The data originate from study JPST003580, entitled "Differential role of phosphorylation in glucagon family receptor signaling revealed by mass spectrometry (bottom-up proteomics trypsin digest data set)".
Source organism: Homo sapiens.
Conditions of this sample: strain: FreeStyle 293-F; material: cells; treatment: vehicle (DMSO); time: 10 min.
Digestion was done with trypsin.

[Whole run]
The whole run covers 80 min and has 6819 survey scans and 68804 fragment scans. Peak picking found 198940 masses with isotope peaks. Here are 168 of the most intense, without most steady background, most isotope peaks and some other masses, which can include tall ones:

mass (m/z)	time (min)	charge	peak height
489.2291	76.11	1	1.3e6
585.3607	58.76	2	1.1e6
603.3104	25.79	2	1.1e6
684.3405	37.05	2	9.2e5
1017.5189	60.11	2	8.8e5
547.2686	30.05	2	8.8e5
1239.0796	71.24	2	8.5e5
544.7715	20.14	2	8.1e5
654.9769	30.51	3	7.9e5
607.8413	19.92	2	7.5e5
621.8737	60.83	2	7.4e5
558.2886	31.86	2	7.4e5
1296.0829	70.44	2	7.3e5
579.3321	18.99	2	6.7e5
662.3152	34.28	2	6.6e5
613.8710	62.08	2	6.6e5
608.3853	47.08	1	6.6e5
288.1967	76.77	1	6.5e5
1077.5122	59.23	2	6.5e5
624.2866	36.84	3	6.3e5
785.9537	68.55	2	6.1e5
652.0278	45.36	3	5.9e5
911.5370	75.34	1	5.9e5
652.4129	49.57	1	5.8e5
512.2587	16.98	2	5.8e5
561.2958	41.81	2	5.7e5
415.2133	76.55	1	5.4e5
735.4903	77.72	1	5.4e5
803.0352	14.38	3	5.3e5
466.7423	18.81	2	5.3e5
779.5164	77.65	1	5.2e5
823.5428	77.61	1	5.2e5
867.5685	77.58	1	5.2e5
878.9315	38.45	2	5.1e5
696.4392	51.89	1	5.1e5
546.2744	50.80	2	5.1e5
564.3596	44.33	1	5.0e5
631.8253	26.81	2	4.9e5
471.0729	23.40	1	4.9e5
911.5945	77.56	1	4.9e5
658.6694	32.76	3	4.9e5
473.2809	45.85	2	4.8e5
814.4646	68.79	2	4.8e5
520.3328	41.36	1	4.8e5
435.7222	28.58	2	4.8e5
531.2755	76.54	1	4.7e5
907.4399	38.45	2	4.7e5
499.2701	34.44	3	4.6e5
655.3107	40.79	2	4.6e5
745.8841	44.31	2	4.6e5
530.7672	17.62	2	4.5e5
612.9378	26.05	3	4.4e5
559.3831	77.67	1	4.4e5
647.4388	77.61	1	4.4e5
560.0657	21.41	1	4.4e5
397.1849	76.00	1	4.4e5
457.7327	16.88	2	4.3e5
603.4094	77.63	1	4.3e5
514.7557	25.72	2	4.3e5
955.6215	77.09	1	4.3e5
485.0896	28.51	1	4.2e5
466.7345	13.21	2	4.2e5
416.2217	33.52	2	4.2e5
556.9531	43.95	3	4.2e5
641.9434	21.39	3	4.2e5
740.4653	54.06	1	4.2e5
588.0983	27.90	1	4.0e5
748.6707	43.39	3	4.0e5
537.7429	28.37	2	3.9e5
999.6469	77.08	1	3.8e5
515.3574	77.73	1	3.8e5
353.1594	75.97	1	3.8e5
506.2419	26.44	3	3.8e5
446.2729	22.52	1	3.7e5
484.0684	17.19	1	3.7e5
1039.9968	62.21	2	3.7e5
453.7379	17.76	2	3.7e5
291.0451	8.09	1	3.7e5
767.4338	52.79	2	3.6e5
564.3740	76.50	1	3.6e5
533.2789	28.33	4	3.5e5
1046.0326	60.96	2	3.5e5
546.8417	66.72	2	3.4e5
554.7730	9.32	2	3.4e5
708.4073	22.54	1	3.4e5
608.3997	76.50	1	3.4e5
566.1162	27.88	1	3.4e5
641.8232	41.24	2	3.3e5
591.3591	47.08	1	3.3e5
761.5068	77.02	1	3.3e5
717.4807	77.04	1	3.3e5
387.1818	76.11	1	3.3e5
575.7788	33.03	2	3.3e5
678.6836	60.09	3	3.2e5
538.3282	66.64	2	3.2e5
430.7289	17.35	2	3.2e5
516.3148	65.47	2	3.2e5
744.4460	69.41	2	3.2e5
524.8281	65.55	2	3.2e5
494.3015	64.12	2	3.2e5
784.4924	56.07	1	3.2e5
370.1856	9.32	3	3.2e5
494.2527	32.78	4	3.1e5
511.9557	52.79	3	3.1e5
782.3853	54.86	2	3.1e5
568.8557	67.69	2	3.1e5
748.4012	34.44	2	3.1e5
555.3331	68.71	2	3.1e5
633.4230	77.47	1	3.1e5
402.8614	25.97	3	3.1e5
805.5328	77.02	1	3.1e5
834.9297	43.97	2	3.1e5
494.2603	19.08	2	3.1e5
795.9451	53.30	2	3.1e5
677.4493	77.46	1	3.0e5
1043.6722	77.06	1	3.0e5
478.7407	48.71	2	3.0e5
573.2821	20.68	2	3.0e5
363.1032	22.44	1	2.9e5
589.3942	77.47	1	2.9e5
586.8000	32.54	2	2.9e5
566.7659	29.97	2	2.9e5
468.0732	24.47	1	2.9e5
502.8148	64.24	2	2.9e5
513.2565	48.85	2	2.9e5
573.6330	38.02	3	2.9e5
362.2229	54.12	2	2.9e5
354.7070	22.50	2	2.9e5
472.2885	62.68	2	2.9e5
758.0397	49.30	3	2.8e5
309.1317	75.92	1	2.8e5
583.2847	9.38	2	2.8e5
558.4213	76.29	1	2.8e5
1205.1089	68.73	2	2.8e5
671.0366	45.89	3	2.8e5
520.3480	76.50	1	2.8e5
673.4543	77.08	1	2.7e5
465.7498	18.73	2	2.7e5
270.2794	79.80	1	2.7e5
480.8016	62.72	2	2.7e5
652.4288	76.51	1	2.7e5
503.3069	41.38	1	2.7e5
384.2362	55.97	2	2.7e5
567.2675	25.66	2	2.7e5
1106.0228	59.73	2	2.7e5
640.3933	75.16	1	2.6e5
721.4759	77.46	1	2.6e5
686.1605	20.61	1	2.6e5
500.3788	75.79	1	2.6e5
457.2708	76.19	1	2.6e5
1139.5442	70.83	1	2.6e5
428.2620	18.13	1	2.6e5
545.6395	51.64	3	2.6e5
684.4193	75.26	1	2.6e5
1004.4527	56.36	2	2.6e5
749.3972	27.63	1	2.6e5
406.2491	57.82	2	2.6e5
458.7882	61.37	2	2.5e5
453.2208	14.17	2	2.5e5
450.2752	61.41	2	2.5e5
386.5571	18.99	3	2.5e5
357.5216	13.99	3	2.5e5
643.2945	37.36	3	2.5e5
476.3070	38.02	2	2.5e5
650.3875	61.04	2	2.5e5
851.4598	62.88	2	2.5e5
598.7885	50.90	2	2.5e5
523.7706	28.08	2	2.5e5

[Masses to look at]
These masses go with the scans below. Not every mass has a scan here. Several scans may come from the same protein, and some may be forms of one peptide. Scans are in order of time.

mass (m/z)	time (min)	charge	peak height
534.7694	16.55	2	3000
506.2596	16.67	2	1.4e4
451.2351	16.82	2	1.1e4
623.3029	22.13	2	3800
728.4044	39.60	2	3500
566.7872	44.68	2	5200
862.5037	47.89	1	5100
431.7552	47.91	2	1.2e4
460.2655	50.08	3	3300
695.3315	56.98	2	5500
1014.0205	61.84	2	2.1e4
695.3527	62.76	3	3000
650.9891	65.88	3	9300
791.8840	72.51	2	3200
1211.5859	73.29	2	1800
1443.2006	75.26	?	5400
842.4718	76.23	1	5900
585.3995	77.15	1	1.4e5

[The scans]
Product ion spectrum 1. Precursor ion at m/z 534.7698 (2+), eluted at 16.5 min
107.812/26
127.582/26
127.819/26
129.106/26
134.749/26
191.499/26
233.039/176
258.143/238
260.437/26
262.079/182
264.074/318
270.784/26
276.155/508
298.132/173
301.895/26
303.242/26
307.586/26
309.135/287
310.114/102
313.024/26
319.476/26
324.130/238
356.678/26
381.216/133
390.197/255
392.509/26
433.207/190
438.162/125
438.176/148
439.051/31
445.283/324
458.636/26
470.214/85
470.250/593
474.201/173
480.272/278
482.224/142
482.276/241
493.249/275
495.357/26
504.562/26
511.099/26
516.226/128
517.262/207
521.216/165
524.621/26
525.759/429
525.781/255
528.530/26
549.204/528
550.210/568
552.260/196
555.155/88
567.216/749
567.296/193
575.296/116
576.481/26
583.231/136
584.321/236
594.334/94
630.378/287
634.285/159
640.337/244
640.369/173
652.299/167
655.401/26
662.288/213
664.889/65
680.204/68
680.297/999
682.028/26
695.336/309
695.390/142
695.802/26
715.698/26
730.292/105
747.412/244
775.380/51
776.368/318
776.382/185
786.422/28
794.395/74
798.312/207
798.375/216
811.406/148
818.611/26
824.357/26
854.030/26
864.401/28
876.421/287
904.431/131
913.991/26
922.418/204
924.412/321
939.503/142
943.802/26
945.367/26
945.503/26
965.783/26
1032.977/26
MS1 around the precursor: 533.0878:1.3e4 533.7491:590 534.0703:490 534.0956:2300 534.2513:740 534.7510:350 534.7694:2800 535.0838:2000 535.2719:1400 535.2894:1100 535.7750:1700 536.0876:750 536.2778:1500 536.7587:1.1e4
Peptide matches:
  EH(+57.02)DQLIEK | 50%
  (+57.02)-EHDQLIEK | 15%
The site of the modification is ambiguous.
From: Exportin-1 (XPO1, O14980), if the peptide is right
Marked peaks (best match):
mz,ion
258.143,y2-18
276.155,y2
324.130,b2
438.176,internal H(+57.02)DQ
470.250,y7^2+
525.759,prec-18^2+
549.204,b4-18
567.216,b4
630.378,y5
652.299,a5
662.288,b5-18
680.297,b5
775.380,b6-18
776.368,b6-17
904.431,b7-18
922.418,b7
939.503,y7

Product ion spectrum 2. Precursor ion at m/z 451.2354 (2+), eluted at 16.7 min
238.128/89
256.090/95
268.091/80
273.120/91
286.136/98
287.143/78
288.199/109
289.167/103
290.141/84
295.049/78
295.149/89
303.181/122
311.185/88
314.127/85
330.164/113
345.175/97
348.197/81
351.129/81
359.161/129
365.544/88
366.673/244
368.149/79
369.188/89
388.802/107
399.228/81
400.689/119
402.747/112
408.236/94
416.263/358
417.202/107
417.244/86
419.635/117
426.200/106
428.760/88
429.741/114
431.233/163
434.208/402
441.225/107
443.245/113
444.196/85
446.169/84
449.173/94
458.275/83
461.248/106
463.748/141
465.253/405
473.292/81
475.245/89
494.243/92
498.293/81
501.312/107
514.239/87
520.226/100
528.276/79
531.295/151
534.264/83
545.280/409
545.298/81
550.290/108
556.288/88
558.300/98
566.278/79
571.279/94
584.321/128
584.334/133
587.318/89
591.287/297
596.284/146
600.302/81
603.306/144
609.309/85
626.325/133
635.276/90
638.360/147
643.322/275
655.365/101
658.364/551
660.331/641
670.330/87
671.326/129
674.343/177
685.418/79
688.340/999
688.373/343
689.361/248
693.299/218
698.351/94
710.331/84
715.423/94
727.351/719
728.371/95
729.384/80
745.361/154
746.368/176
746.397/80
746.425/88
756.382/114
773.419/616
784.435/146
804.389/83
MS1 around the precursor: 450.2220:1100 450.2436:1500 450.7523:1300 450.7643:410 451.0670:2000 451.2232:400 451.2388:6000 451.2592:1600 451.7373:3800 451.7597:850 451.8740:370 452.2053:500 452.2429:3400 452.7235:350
Peptide matches:
  (+57.02)-RPPGFDR | 70%
From: Dolichyl-diphosphooligosaccharide--protein glycosyltransferase subunit STT3A (STT3A, P46977), if the peptide is right
Marked peaks:
mz,ion
273.120,y2-17
287.143,y5-18^2+
290.141,y2
311.185,b2
408.236,b3
465.253,b4
494.243,y4
591.287,y5
670.330,y6-18
671.326,y6-17
688.340,y6
710.331,b6-17
727.351,b6

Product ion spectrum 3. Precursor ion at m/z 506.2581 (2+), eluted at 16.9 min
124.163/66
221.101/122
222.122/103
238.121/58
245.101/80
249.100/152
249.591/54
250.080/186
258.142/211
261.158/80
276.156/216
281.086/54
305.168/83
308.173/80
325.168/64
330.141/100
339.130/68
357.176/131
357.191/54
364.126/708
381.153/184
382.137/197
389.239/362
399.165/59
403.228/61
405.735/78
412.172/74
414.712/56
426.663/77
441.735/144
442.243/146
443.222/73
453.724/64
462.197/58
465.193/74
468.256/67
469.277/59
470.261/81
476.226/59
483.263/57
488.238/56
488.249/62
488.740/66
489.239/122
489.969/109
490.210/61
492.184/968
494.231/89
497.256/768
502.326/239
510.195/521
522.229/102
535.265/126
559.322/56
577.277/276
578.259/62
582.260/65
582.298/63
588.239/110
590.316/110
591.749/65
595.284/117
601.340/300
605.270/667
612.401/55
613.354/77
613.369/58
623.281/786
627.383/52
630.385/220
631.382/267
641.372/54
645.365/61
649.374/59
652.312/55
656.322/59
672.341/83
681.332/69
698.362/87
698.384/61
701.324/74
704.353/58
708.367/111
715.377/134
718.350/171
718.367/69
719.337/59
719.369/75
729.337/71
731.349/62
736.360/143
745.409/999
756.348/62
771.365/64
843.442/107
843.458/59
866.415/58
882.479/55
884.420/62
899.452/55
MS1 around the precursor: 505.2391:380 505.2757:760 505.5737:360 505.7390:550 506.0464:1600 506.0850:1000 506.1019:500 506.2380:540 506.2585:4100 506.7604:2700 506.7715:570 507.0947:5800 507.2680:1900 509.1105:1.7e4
Peptide matches:
  EHDQLIEK | 99%
From: Exportin-1 (XPO1, O14980)
Marked peaks:
mz,ion
249.100,b2-18
258.142,y2-18
276.156,y2
357.176,internal DQL
364.126,b3-18
381.153,internal HDQ
382.137,b3
389.239,y3
441.735,y7^2+
470.261,internal DQLI
492.184,b4-18
497.256,prec-18^2+
502.326,y4
510.195,b4
595.284,a5
605.270,b5-18
613.354,y5-17
623.281,b5
630.385,y5
708.367,a6
718.350,b6-18
719.337,b6-17
736.360,b6
745.409,y6
882.479,y7

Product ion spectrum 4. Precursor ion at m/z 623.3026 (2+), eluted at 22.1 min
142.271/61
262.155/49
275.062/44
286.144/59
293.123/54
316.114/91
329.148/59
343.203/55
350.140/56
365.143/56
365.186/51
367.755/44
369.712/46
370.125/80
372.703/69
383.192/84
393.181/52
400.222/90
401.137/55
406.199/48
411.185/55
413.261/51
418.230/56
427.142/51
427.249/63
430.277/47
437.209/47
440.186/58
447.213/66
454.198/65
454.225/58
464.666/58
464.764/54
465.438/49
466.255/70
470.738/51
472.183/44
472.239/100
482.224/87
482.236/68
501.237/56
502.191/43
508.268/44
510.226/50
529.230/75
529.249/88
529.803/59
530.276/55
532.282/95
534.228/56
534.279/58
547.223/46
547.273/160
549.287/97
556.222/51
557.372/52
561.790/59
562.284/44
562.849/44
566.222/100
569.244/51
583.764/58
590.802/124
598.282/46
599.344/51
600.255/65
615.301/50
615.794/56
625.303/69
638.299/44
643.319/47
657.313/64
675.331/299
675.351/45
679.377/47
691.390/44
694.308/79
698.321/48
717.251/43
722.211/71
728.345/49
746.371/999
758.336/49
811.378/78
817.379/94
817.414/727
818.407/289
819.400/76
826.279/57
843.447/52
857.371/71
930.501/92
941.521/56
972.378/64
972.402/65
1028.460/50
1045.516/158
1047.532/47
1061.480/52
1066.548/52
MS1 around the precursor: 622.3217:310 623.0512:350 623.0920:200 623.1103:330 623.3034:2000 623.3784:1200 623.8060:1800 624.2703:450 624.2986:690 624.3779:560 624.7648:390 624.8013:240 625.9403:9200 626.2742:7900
Peptide matches:
  EADLAAQEEAAK | 99%
From: Large ribosomal subunit protein uL11m (MRPL11, Q9Y3B7)
Marked peaks:
mz,ion
316.114,b3
329.148,internal AQE
400.222,y4-18
411.185,b4-18
418.230,y4
482.224,b5-18
547.273,y5
675.331,y6
746.371,y7
817.414,y8
1028.460,b10
1045.516,y10

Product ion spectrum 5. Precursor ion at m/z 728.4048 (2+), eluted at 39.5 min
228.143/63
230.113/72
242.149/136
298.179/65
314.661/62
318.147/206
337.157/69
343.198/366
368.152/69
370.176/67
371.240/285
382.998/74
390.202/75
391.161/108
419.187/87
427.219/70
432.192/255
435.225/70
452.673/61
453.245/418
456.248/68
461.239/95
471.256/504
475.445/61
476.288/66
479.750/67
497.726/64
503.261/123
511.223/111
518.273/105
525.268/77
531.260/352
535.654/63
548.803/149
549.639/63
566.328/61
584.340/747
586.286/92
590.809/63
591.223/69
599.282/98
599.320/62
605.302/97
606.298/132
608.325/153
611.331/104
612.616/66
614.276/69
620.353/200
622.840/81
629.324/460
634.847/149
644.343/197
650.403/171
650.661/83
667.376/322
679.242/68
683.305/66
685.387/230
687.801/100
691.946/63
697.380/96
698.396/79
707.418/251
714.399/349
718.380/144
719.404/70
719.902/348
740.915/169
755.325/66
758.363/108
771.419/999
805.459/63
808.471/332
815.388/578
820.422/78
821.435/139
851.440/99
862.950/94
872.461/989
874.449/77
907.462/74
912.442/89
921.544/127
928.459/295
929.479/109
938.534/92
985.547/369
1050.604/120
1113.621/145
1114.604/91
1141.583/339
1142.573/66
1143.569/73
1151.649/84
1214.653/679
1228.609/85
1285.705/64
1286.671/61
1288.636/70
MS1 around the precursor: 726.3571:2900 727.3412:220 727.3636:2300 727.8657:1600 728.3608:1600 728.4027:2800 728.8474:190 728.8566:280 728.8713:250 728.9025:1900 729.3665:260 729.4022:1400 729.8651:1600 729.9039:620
Peptide matches:
  (+57.02)-LATQLTGPVM(+15.99)PVR | 85%
From: Large ribosomal subunit protein eL13 (RPL13, P26373)
Marked peaks:
mz,ion
230.113,internal TQ
242.149,b2
343.198,b3
371.240,y3
453.245,b4-18
471.256,b4
518.273,y4
548.803,y10-17^2+
566.328,b5-18
584.340,b5
599.320,y11-17^2+
634.847,y12-17^2+
650.403,y6-64
667.376,b6-18
685.387,b6
697.380,y6-17
707.418,y7-64
714.399,y6
719.404,prec-18^2+
771.419,y7
808.471,y8-64
872.461,y8
938.534,b9
985.547,y9
1113.621,y10
1214.653,y11
1285.705,y12

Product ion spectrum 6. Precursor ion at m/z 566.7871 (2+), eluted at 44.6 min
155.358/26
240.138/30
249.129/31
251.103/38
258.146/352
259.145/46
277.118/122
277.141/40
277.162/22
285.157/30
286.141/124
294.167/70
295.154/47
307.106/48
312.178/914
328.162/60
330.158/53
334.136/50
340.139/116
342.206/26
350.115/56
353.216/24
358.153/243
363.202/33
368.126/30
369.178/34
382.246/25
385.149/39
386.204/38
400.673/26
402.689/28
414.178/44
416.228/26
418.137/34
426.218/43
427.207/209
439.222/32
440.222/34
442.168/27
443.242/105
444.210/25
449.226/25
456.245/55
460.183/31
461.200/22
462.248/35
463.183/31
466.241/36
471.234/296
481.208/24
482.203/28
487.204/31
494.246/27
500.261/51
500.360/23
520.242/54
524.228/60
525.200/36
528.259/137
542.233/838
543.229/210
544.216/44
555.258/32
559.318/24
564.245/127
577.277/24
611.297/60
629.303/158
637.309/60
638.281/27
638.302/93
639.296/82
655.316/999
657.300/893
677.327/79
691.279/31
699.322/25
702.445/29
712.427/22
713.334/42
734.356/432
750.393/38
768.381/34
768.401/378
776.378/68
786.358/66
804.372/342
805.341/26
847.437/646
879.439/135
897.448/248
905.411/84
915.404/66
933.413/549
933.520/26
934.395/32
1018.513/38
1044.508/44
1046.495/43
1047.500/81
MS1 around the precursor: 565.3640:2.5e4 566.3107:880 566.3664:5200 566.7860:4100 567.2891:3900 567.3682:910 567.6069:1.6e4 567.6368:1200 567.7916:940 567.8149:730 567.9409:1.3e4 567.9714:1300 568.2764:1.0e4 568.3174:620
Peptide matches:
  (+57.02)-DLLGLC(+57.02)EQK | 40%
  D(+57.02)LLGLC(+57.02)EQK | 15%
The site of the modification is ambiguous.
From: Exportin-1 (XPO1, O14980), if the peptide is right
Marked peaks (best match):
mz,ion
258.146,a2
286.141,b2
386.204,y3-18
456.245,b4
564.245,y4
677.327,y5
734.356,y6
847.437,y7

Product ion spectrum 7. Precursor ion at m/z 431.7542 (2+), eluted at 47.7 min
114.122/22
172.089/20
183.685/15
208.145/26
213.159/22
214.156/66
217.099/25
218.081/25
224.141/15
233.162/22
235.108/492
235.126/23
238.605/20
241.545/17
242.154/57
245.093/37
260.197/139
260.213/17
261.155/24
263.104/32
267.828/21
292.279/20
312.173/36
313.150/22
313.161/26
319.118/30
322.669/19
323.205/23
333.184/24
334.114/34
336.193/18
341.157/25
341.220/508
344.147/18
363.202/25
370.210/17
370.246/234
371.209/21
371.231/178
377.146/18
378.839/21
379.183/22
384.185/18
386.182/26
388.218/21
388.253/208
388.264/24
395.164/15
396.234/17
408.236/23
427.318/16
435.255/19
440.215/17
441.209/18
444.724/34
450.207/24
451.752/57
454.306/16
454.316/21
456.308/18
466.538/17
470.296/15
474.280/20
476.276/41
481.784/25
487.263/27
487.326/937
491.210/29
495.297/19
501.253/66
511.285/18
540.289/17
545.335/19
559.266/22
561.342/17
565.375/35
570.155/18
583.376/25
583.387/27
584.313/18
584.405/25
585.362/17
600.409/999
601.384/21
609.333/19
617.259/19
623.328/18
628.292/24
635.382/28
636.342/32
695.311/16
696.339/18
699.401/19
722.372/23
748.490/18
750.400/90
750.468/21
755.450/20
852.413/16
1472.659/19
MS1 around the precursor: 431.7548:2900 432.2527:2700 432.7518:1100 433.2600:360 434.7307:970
Peptide matches:
  DFLVQIK | 95%
From: Exportin-1 (XPO1, O14980)
Marked peaks:
mz,ion
213.159,internal LV
235.108,a2
245.093,b2-18
260.197,y2
263.104,b2
341.220,internal LVQ
370.246,y3-18
371.231,y3-17
388.253,y3
454.306,internal LVQI
470.296,y4-17
487.326,y4
583.387,y5-17
600.409,y5

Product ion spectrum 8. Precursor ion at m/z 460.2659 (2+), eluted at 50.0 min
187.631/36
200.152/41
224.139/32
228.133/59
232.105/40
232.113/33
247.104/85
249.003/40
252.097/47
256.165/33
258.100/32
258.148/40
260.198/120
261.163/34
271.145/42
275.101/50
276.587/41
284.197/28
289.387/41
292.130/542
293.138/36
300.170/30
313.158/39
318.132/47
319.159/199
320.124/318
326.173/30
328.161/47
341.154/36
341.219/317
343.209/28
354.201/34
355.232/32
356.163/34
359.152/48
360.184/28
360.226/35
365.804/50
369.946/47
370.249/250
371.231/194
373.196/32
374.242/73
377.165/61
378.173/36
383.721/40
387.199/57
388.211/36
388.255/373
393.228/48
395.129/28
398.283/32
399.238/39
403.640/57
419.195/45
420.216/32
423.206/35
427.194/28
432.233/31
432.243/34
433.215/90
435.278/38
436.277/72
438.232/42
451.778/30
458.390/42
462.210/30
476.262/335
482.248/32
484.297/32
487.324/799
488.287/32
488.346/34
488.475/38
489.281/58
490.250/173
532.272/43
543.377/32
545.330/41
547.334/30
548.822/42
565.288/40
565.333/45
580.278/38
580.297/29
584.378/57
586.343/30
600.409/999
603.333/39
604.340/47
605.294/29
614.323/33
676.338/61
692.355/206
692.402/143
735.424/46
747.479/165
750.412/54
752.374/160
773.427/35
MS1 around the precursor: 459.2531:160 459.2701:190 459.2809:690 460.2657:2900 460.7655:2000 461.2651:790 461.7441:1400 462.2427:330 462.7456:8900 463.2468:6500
Against scan 7, this peptide measures about 57.02 Da heavier. Recurring here: that scan's y2, y3, y4 and y5. Moved by the same mass: scan 7's b2 to 320.124.
Peptide matches:
  (+57.02)-DFLVQIK | 85%
From: Exportin-1 (XPO1, O14980)
Marked peaks:
mz,ion
228.133,internal VQ
260.198,y2
292.130,a2
320.124,b2
341.219,internal LVQ
360.226,internal FLV
370.249,y3-18
371.231,y3-17
374.242,y6^2+
388.255,y3
433.215,b3
487.324,y4
488.287,internal FLVQ
532.272,b4
600.409,y5
747.479,y6
773.427,b6

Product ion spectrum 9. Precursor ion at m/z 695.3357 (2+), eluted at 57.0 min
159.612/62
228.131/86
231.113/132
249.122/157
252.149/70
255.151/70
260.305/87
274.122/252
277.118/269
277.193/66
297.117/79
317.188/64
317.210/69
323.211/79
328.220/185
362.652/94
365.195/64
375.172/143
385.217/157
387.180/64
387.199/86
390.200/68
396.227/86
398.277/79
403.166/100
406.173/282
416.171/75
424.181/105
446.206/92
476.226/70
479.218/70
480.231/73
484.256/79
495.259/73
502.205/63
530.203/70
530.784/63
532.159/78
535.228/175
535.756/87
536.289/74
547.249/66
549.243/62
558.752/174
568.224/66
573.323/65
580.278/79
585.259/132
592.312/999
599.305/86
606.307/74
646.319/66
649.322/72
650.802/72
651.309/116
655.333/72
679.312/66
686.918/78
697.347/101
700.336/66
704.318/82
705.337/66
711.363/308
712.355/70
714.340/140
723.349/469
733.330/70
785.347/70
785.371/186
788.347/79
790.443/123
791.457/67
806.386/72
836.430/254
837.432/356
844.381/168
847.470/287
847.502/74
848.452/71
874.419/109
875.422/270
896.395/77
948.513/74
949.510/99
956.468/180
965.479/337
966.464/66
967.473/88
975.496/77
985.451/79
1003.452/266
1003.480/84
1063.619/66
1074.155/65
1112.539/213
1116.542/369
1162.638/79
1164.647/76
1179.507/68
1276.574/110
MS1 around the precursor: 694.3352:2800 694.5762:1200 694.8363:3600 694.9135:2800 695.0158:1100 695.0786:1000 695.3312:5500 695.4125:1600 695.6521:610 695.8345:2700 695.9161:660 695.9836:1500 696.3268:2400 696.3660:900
Peptide matches:
  IC(+57.02)LEYWNHLAA | 99%
From: Exportin-1 (XPO1, O14980)
Marked peaks:
mz,ion
274.122,b2
387.199,b3
558.752,b8^2+
650.802,b10^2+
679.312,b5
711.363,y6
874.419,y7
985.451,y8-18
1003.452,y8
1116.542,y9
1276.574,y10

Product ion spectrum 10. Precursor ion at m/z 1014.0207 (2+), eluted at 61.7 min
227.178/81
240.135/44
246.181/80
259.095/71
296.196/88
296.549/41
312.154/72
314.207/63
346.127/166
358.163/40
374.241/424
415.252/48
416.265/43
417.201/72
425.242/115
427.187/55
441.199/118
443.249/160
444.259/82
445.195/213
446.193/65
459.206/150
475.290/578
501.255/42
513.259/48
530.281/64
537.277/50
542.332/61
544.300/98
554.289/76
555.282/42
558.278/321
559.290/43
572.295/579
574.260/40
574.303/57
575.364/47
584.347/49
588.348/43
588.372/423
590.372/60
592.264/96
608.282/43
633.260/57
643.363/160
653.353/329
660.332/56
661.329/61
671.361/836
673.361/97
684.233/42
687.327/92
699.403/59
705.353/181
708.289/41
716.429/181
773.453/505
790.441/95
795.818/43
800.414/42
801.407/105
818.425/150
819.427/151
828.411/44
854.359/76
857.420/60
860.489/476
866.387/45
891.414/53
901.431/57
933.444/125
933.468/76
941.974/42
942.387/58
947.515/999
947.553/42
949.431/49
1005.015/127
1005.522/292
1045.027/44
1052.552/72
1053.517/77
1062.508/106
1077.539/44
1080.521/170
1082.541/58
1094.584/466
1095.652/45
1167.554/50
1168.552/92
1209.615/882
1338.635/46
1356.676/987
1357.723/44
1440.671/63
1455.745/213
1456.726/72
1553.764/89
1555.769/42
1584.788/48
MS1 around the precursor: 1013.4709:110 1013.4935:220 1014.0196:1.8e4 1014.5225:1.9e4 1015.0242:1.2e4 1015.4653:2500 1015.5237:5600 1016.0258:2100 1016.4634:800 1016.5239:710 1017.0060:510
Peptide matches:
  LLSEEVFDFSSGQITQVK | 99%
From: Exportin-1 (XPO1, O14980)
Marked peaks:
mz,ion
227.178,b2
246.181,y2
259.095,internal EE
296.196,b3-18
314.207,b3
346.127,internal SEE
358.163,internal EEV
374.241,y3
415.252,a4
425.242,b4-18
443.249,b4
445.195,internal SEEV
459.206,internal LSEE
475.290,y4
544.300,a5
554.289,b5-18
572.295,b5
588.372,y5
643.363,a6
653.353,b6-18
671.361,b6
699.403,y6-17
716.429,y6
773.453,y7
800.414,b7-18
818.425,b7
819.427,b7 13C
857.420,y15^2+
860.489,y8
933.468,b8
947.515,y9
1005.015,prec-18^2+
1005.522,prec-18^2+ 13C
1062.508,b9-18
1080.521,b9
1094.584,y10
1167.554,b10
1209.615,y11
1356.676,y12
1455.745,y13
1584.788,y14

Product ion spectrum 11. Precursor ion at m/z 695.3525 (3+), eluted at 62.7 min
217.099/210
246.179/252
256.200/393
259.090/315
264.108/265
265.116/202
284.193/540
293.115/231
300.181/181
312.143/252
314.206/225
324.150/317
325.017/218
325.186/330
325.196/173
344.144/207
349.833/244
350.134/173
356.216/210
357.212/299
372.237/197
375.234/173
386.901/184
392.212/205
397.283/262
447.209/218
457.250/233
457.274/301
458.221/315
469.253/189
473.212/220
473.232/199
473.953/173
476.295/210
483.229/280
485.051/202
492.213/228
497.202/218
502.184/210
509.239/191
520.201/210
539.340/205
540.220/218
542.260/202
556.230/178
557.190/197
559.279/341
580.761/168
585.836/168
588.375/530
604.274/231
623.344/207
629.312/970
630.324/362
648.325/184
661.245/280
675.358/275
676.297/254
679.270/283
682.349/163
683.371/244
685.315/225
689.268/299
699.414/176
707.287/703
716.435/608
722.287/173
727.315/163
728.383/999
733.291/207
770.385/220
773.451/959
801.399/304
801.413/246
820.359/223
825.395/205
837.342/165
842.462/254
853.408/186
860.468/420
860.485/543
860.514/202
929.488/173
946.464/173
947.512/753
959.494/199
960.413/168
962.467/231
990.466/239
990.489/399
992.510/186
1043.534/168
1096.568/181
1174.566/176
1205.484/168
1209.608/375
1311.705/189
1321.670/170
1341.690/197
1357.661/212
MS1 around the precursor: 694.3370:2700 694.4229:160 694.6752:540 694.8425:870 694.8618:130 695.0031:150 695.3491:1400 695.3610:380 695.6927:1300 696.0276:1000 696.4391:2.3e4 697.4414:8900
Relative to scan 10, the neutral mass is about 57.01 Da heavier. Shared peaks include that scan's y2, y5, y6, y7, y8, y9 and y11. Moved by the same mass: that scan's b2 to 284.193, b5 to 629.312, b6 to 728.383, b8 to 990.489.
Peptide matches:
  (+57.02)-LLSEEVFDFSSGQITQVK | 70%
From: Exportin-1 (XPO1, O14980), if the peptide is right
Marked peaks:
mz,ion
246.179,y2
256.200,a2
284.193,b2
350.134,internal DFS
357.212,y3-17
457.274,y4-18
497.202,internal FDFS
509.239,internal VFDF
588.375,y5
629.312,b5
699.414,y6-17
716.435,y6
728.383,b6
773.451,y7
842.462,y8-18
860.485,y8
929.488,y9-18
947.512,y9
990.489,b8
1209.608,y11

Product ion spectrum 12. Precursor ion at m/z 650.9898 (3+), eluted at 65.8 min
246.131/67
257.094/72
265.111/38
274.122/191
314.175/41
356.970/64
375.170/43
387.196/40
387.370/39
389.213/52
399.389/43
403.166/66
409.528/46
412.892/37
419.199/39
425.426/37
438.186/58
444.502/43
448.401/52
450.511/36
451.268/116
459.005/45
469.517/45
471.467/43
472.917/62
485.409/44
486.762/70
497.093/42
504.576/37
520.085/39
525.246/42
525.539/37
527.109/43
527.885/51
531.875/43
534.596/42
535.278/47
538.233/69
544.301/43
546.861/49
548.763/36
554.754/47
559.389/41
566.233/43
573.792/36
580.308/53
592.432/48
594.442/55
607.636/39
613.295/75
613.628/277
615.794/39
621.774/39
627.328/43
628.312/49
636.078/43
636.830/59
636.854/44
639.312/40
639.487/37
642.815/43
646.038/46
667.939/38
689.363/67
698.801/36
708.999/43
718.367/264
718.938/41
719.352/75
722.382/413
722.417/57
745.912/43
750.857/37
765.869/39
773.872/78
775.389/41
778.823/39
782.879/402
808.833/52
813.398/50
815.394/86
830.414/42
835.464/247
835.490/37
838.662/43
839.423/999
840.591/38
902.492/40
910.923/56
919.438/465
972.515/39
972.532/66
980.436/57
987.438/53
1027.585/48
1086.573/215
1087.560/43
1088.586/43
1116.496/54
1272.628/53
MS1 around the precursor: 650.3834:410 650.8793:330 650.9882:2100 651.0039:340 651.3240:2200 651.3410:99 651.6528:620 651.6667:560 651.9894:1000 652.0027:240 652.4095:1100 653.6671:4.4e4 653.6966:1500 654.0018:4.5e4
Peptide matches:
  IC(+57.02)LEYWNHLAAELYR | 99%
From: Exportin-1 (XPO1, O14980)
Marked peaks:
mz,ion
246.131,a2
274.122,b2
403.166,internal C(+57.02)LE
438.186,internal WNH
451.268,y3
486.762,y8^2+
535.278,y9-17^2+
580.308,y4
613.295,y14^3+
628.312,y10-17^2+
636.830,y10^2+
718.367,y11^2+
722.382,y6
750.857,b12^2+
773.872,y12-18^2+
782.879,y12^2+
830.414,y13-18^2+
835.464,y7
839.423,y13^2+
910.923,y14-17^2+
919.438,y14^2+
972.532,y8
1086.573,y9
1116.496,b8
1272.628,y10

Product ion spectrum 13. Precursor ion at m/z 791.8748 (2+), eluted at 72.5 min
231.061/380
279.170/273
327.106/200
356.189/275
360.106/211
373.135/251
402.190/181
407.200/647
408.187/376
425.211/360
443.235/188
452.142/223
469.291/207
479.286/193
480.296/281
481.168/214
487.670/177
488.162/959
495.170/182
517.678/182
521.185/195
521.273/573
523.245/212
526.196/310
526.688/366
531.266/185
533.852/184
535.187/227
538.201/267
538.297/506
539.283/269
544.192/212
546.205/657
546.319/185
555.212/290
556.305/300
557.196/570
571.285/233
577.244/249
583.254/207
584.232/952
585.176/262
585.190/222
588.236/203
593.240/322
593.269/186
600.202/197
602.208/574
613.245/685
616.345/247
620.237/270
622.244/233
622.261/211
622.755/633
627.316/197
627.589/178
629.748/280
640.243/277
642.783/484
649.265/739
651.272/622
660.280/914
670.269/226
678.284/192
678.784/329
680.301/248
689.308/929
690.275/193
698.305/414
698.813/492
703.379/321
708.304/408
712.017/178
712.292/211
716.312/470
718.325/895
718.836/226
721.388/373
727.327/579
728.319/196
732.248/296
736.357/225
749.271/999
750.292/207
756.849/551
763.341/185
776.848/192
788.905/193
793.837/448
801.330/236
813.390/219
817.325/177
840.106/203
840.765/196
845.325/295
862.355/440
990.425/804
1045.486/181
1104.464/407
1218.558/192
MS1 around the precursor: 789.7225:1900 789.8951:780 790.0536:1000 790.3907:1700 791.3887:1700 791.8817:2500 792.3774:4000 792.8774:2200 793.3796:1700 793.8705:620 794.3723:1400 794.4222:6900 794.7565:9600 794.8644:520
Peptide matches:
  DDEQNFIQNLSLF | 99%
From: Exportin-1 (XPO1, O14980)
Marked peaks:
mz,ion
231.061,b2
279.170,y2
360.106,b3
479.286,y4
488.162,b4
585.176,b5-17
602.208,b5
703.379,y6-18
721.388,y6
732.248,b6-17
749.271,b6
845.325,b7-17
862.355,b7
990.425,b8
1104.464,b9

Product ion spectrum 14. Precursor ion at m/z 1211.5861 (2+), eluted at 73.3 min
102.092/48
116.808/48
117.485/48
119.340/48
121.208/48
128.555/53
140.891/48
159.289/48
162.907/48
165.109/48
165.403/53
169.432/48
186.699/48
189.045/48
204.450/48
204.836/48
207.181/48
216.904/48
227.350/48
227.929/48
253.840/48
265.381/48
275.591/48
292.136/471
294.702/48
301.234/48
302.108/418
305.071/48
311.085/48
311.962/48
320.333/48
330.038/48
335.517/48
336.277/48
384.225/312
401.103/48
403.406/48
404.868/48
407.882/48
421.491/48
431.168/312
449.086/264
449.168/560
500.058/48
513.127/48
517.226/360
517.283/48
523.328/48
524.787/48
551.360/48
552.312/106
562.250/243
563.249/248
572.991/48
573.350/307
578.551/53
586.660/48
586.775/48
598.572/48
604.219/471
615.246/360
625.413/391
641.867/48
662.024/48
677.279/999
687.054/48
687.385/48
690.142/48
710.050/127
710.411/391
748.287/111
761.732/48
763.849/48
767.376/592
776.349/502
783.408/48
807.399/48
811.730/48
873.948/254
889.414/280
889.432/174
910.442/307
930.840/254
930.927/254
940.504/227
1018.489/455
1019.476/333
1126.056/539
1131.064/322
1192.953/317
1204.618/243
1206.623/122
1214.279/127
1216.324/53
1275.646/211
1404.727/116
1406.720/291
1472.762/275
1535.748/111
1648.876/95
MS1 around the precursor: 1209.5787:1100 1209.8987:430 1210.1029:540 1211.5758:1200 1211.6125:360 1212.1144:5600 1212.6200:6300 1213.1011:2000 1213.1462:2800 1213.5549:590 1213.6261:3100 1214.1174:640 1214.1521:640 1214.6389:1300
Peptide matches:
  (+57.02)-DFELDVLEEAYTTEHWLVR | 70%
From: Dolichyl-diphosphooligosaccharide--protein glycosyltransferase subunit STT3A (STT3A, P46977), if the peptide is right
Marked peaks:
mz,ion
302.108,b2-18
449.168,b3
562.250,b4
573.350,y4
677.279,b5
710.411,y5
767.376,y12^2+
776.349,b6
889.432,b7
940.504,y7
1018.489,b8
1204.618,y9
1275.646,y10

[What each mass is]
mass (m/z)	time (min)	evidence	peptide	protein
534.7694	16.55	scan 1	EH(+57.02)DQLIEK (uncertain)	XPO1, if the peptide is right
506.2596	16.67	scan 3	EHDQLIEK	XPO1
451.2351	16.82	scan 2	(+57.02)-RPPGFDR (uncertain)	STT3A, if the peptide is right
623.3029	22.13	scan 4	EADLAAQEEAAK	MRPL11
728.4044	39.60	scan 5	(+57.02)-LATQLTGPVM(+15.99)PVR	RPL13
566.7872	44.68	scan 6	(+57.02)-DLLGLC(+57.02)EQK (only a guess)	XPO1, if the peptide is right
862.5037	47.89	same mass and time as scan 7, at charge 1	DFLVQIK	XPO1
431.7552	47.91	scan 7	DFLVQIK	XPO1
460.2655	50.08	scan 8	(+57.02)-DFLVQIK	XPO1
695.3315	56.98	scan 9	IC(+57.02)LEYWNHLAA	XPO1
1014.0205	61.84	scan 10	LLSEEVFDFSSGQITQVK	XPO1
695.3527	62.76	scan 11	(+57.02)-LLSEEVFDFSSGQITQVK (uncertain)	XPO1, if the peptide is right
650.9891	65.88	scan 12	IC(+57.02)LEYWNHLAAELYR	XPO1
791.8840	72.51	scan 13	DDEQNFIQNLSLF	XPO1
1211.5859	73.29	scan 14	(+57.02)-DFELDVLEEAYTTEHWLVR (uncertain)	STT3A, if the peptide is right
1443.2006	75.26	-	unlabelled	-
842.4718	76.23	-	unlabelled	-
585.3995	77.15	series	probably an ethoxylated polymer, one of a series with steps of C2H4O	-

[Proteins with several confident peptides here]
- Scans 3, 7, 8, 9, 10, 12 and 13: 6 peptides of Exportin-1 (XPO1, O14980). These scans cover residues 173-190, 313-325, 332-339, 368-382 and 1017-1023 of its 1071 residues. Scans 1, 6 and 11 may belong here too.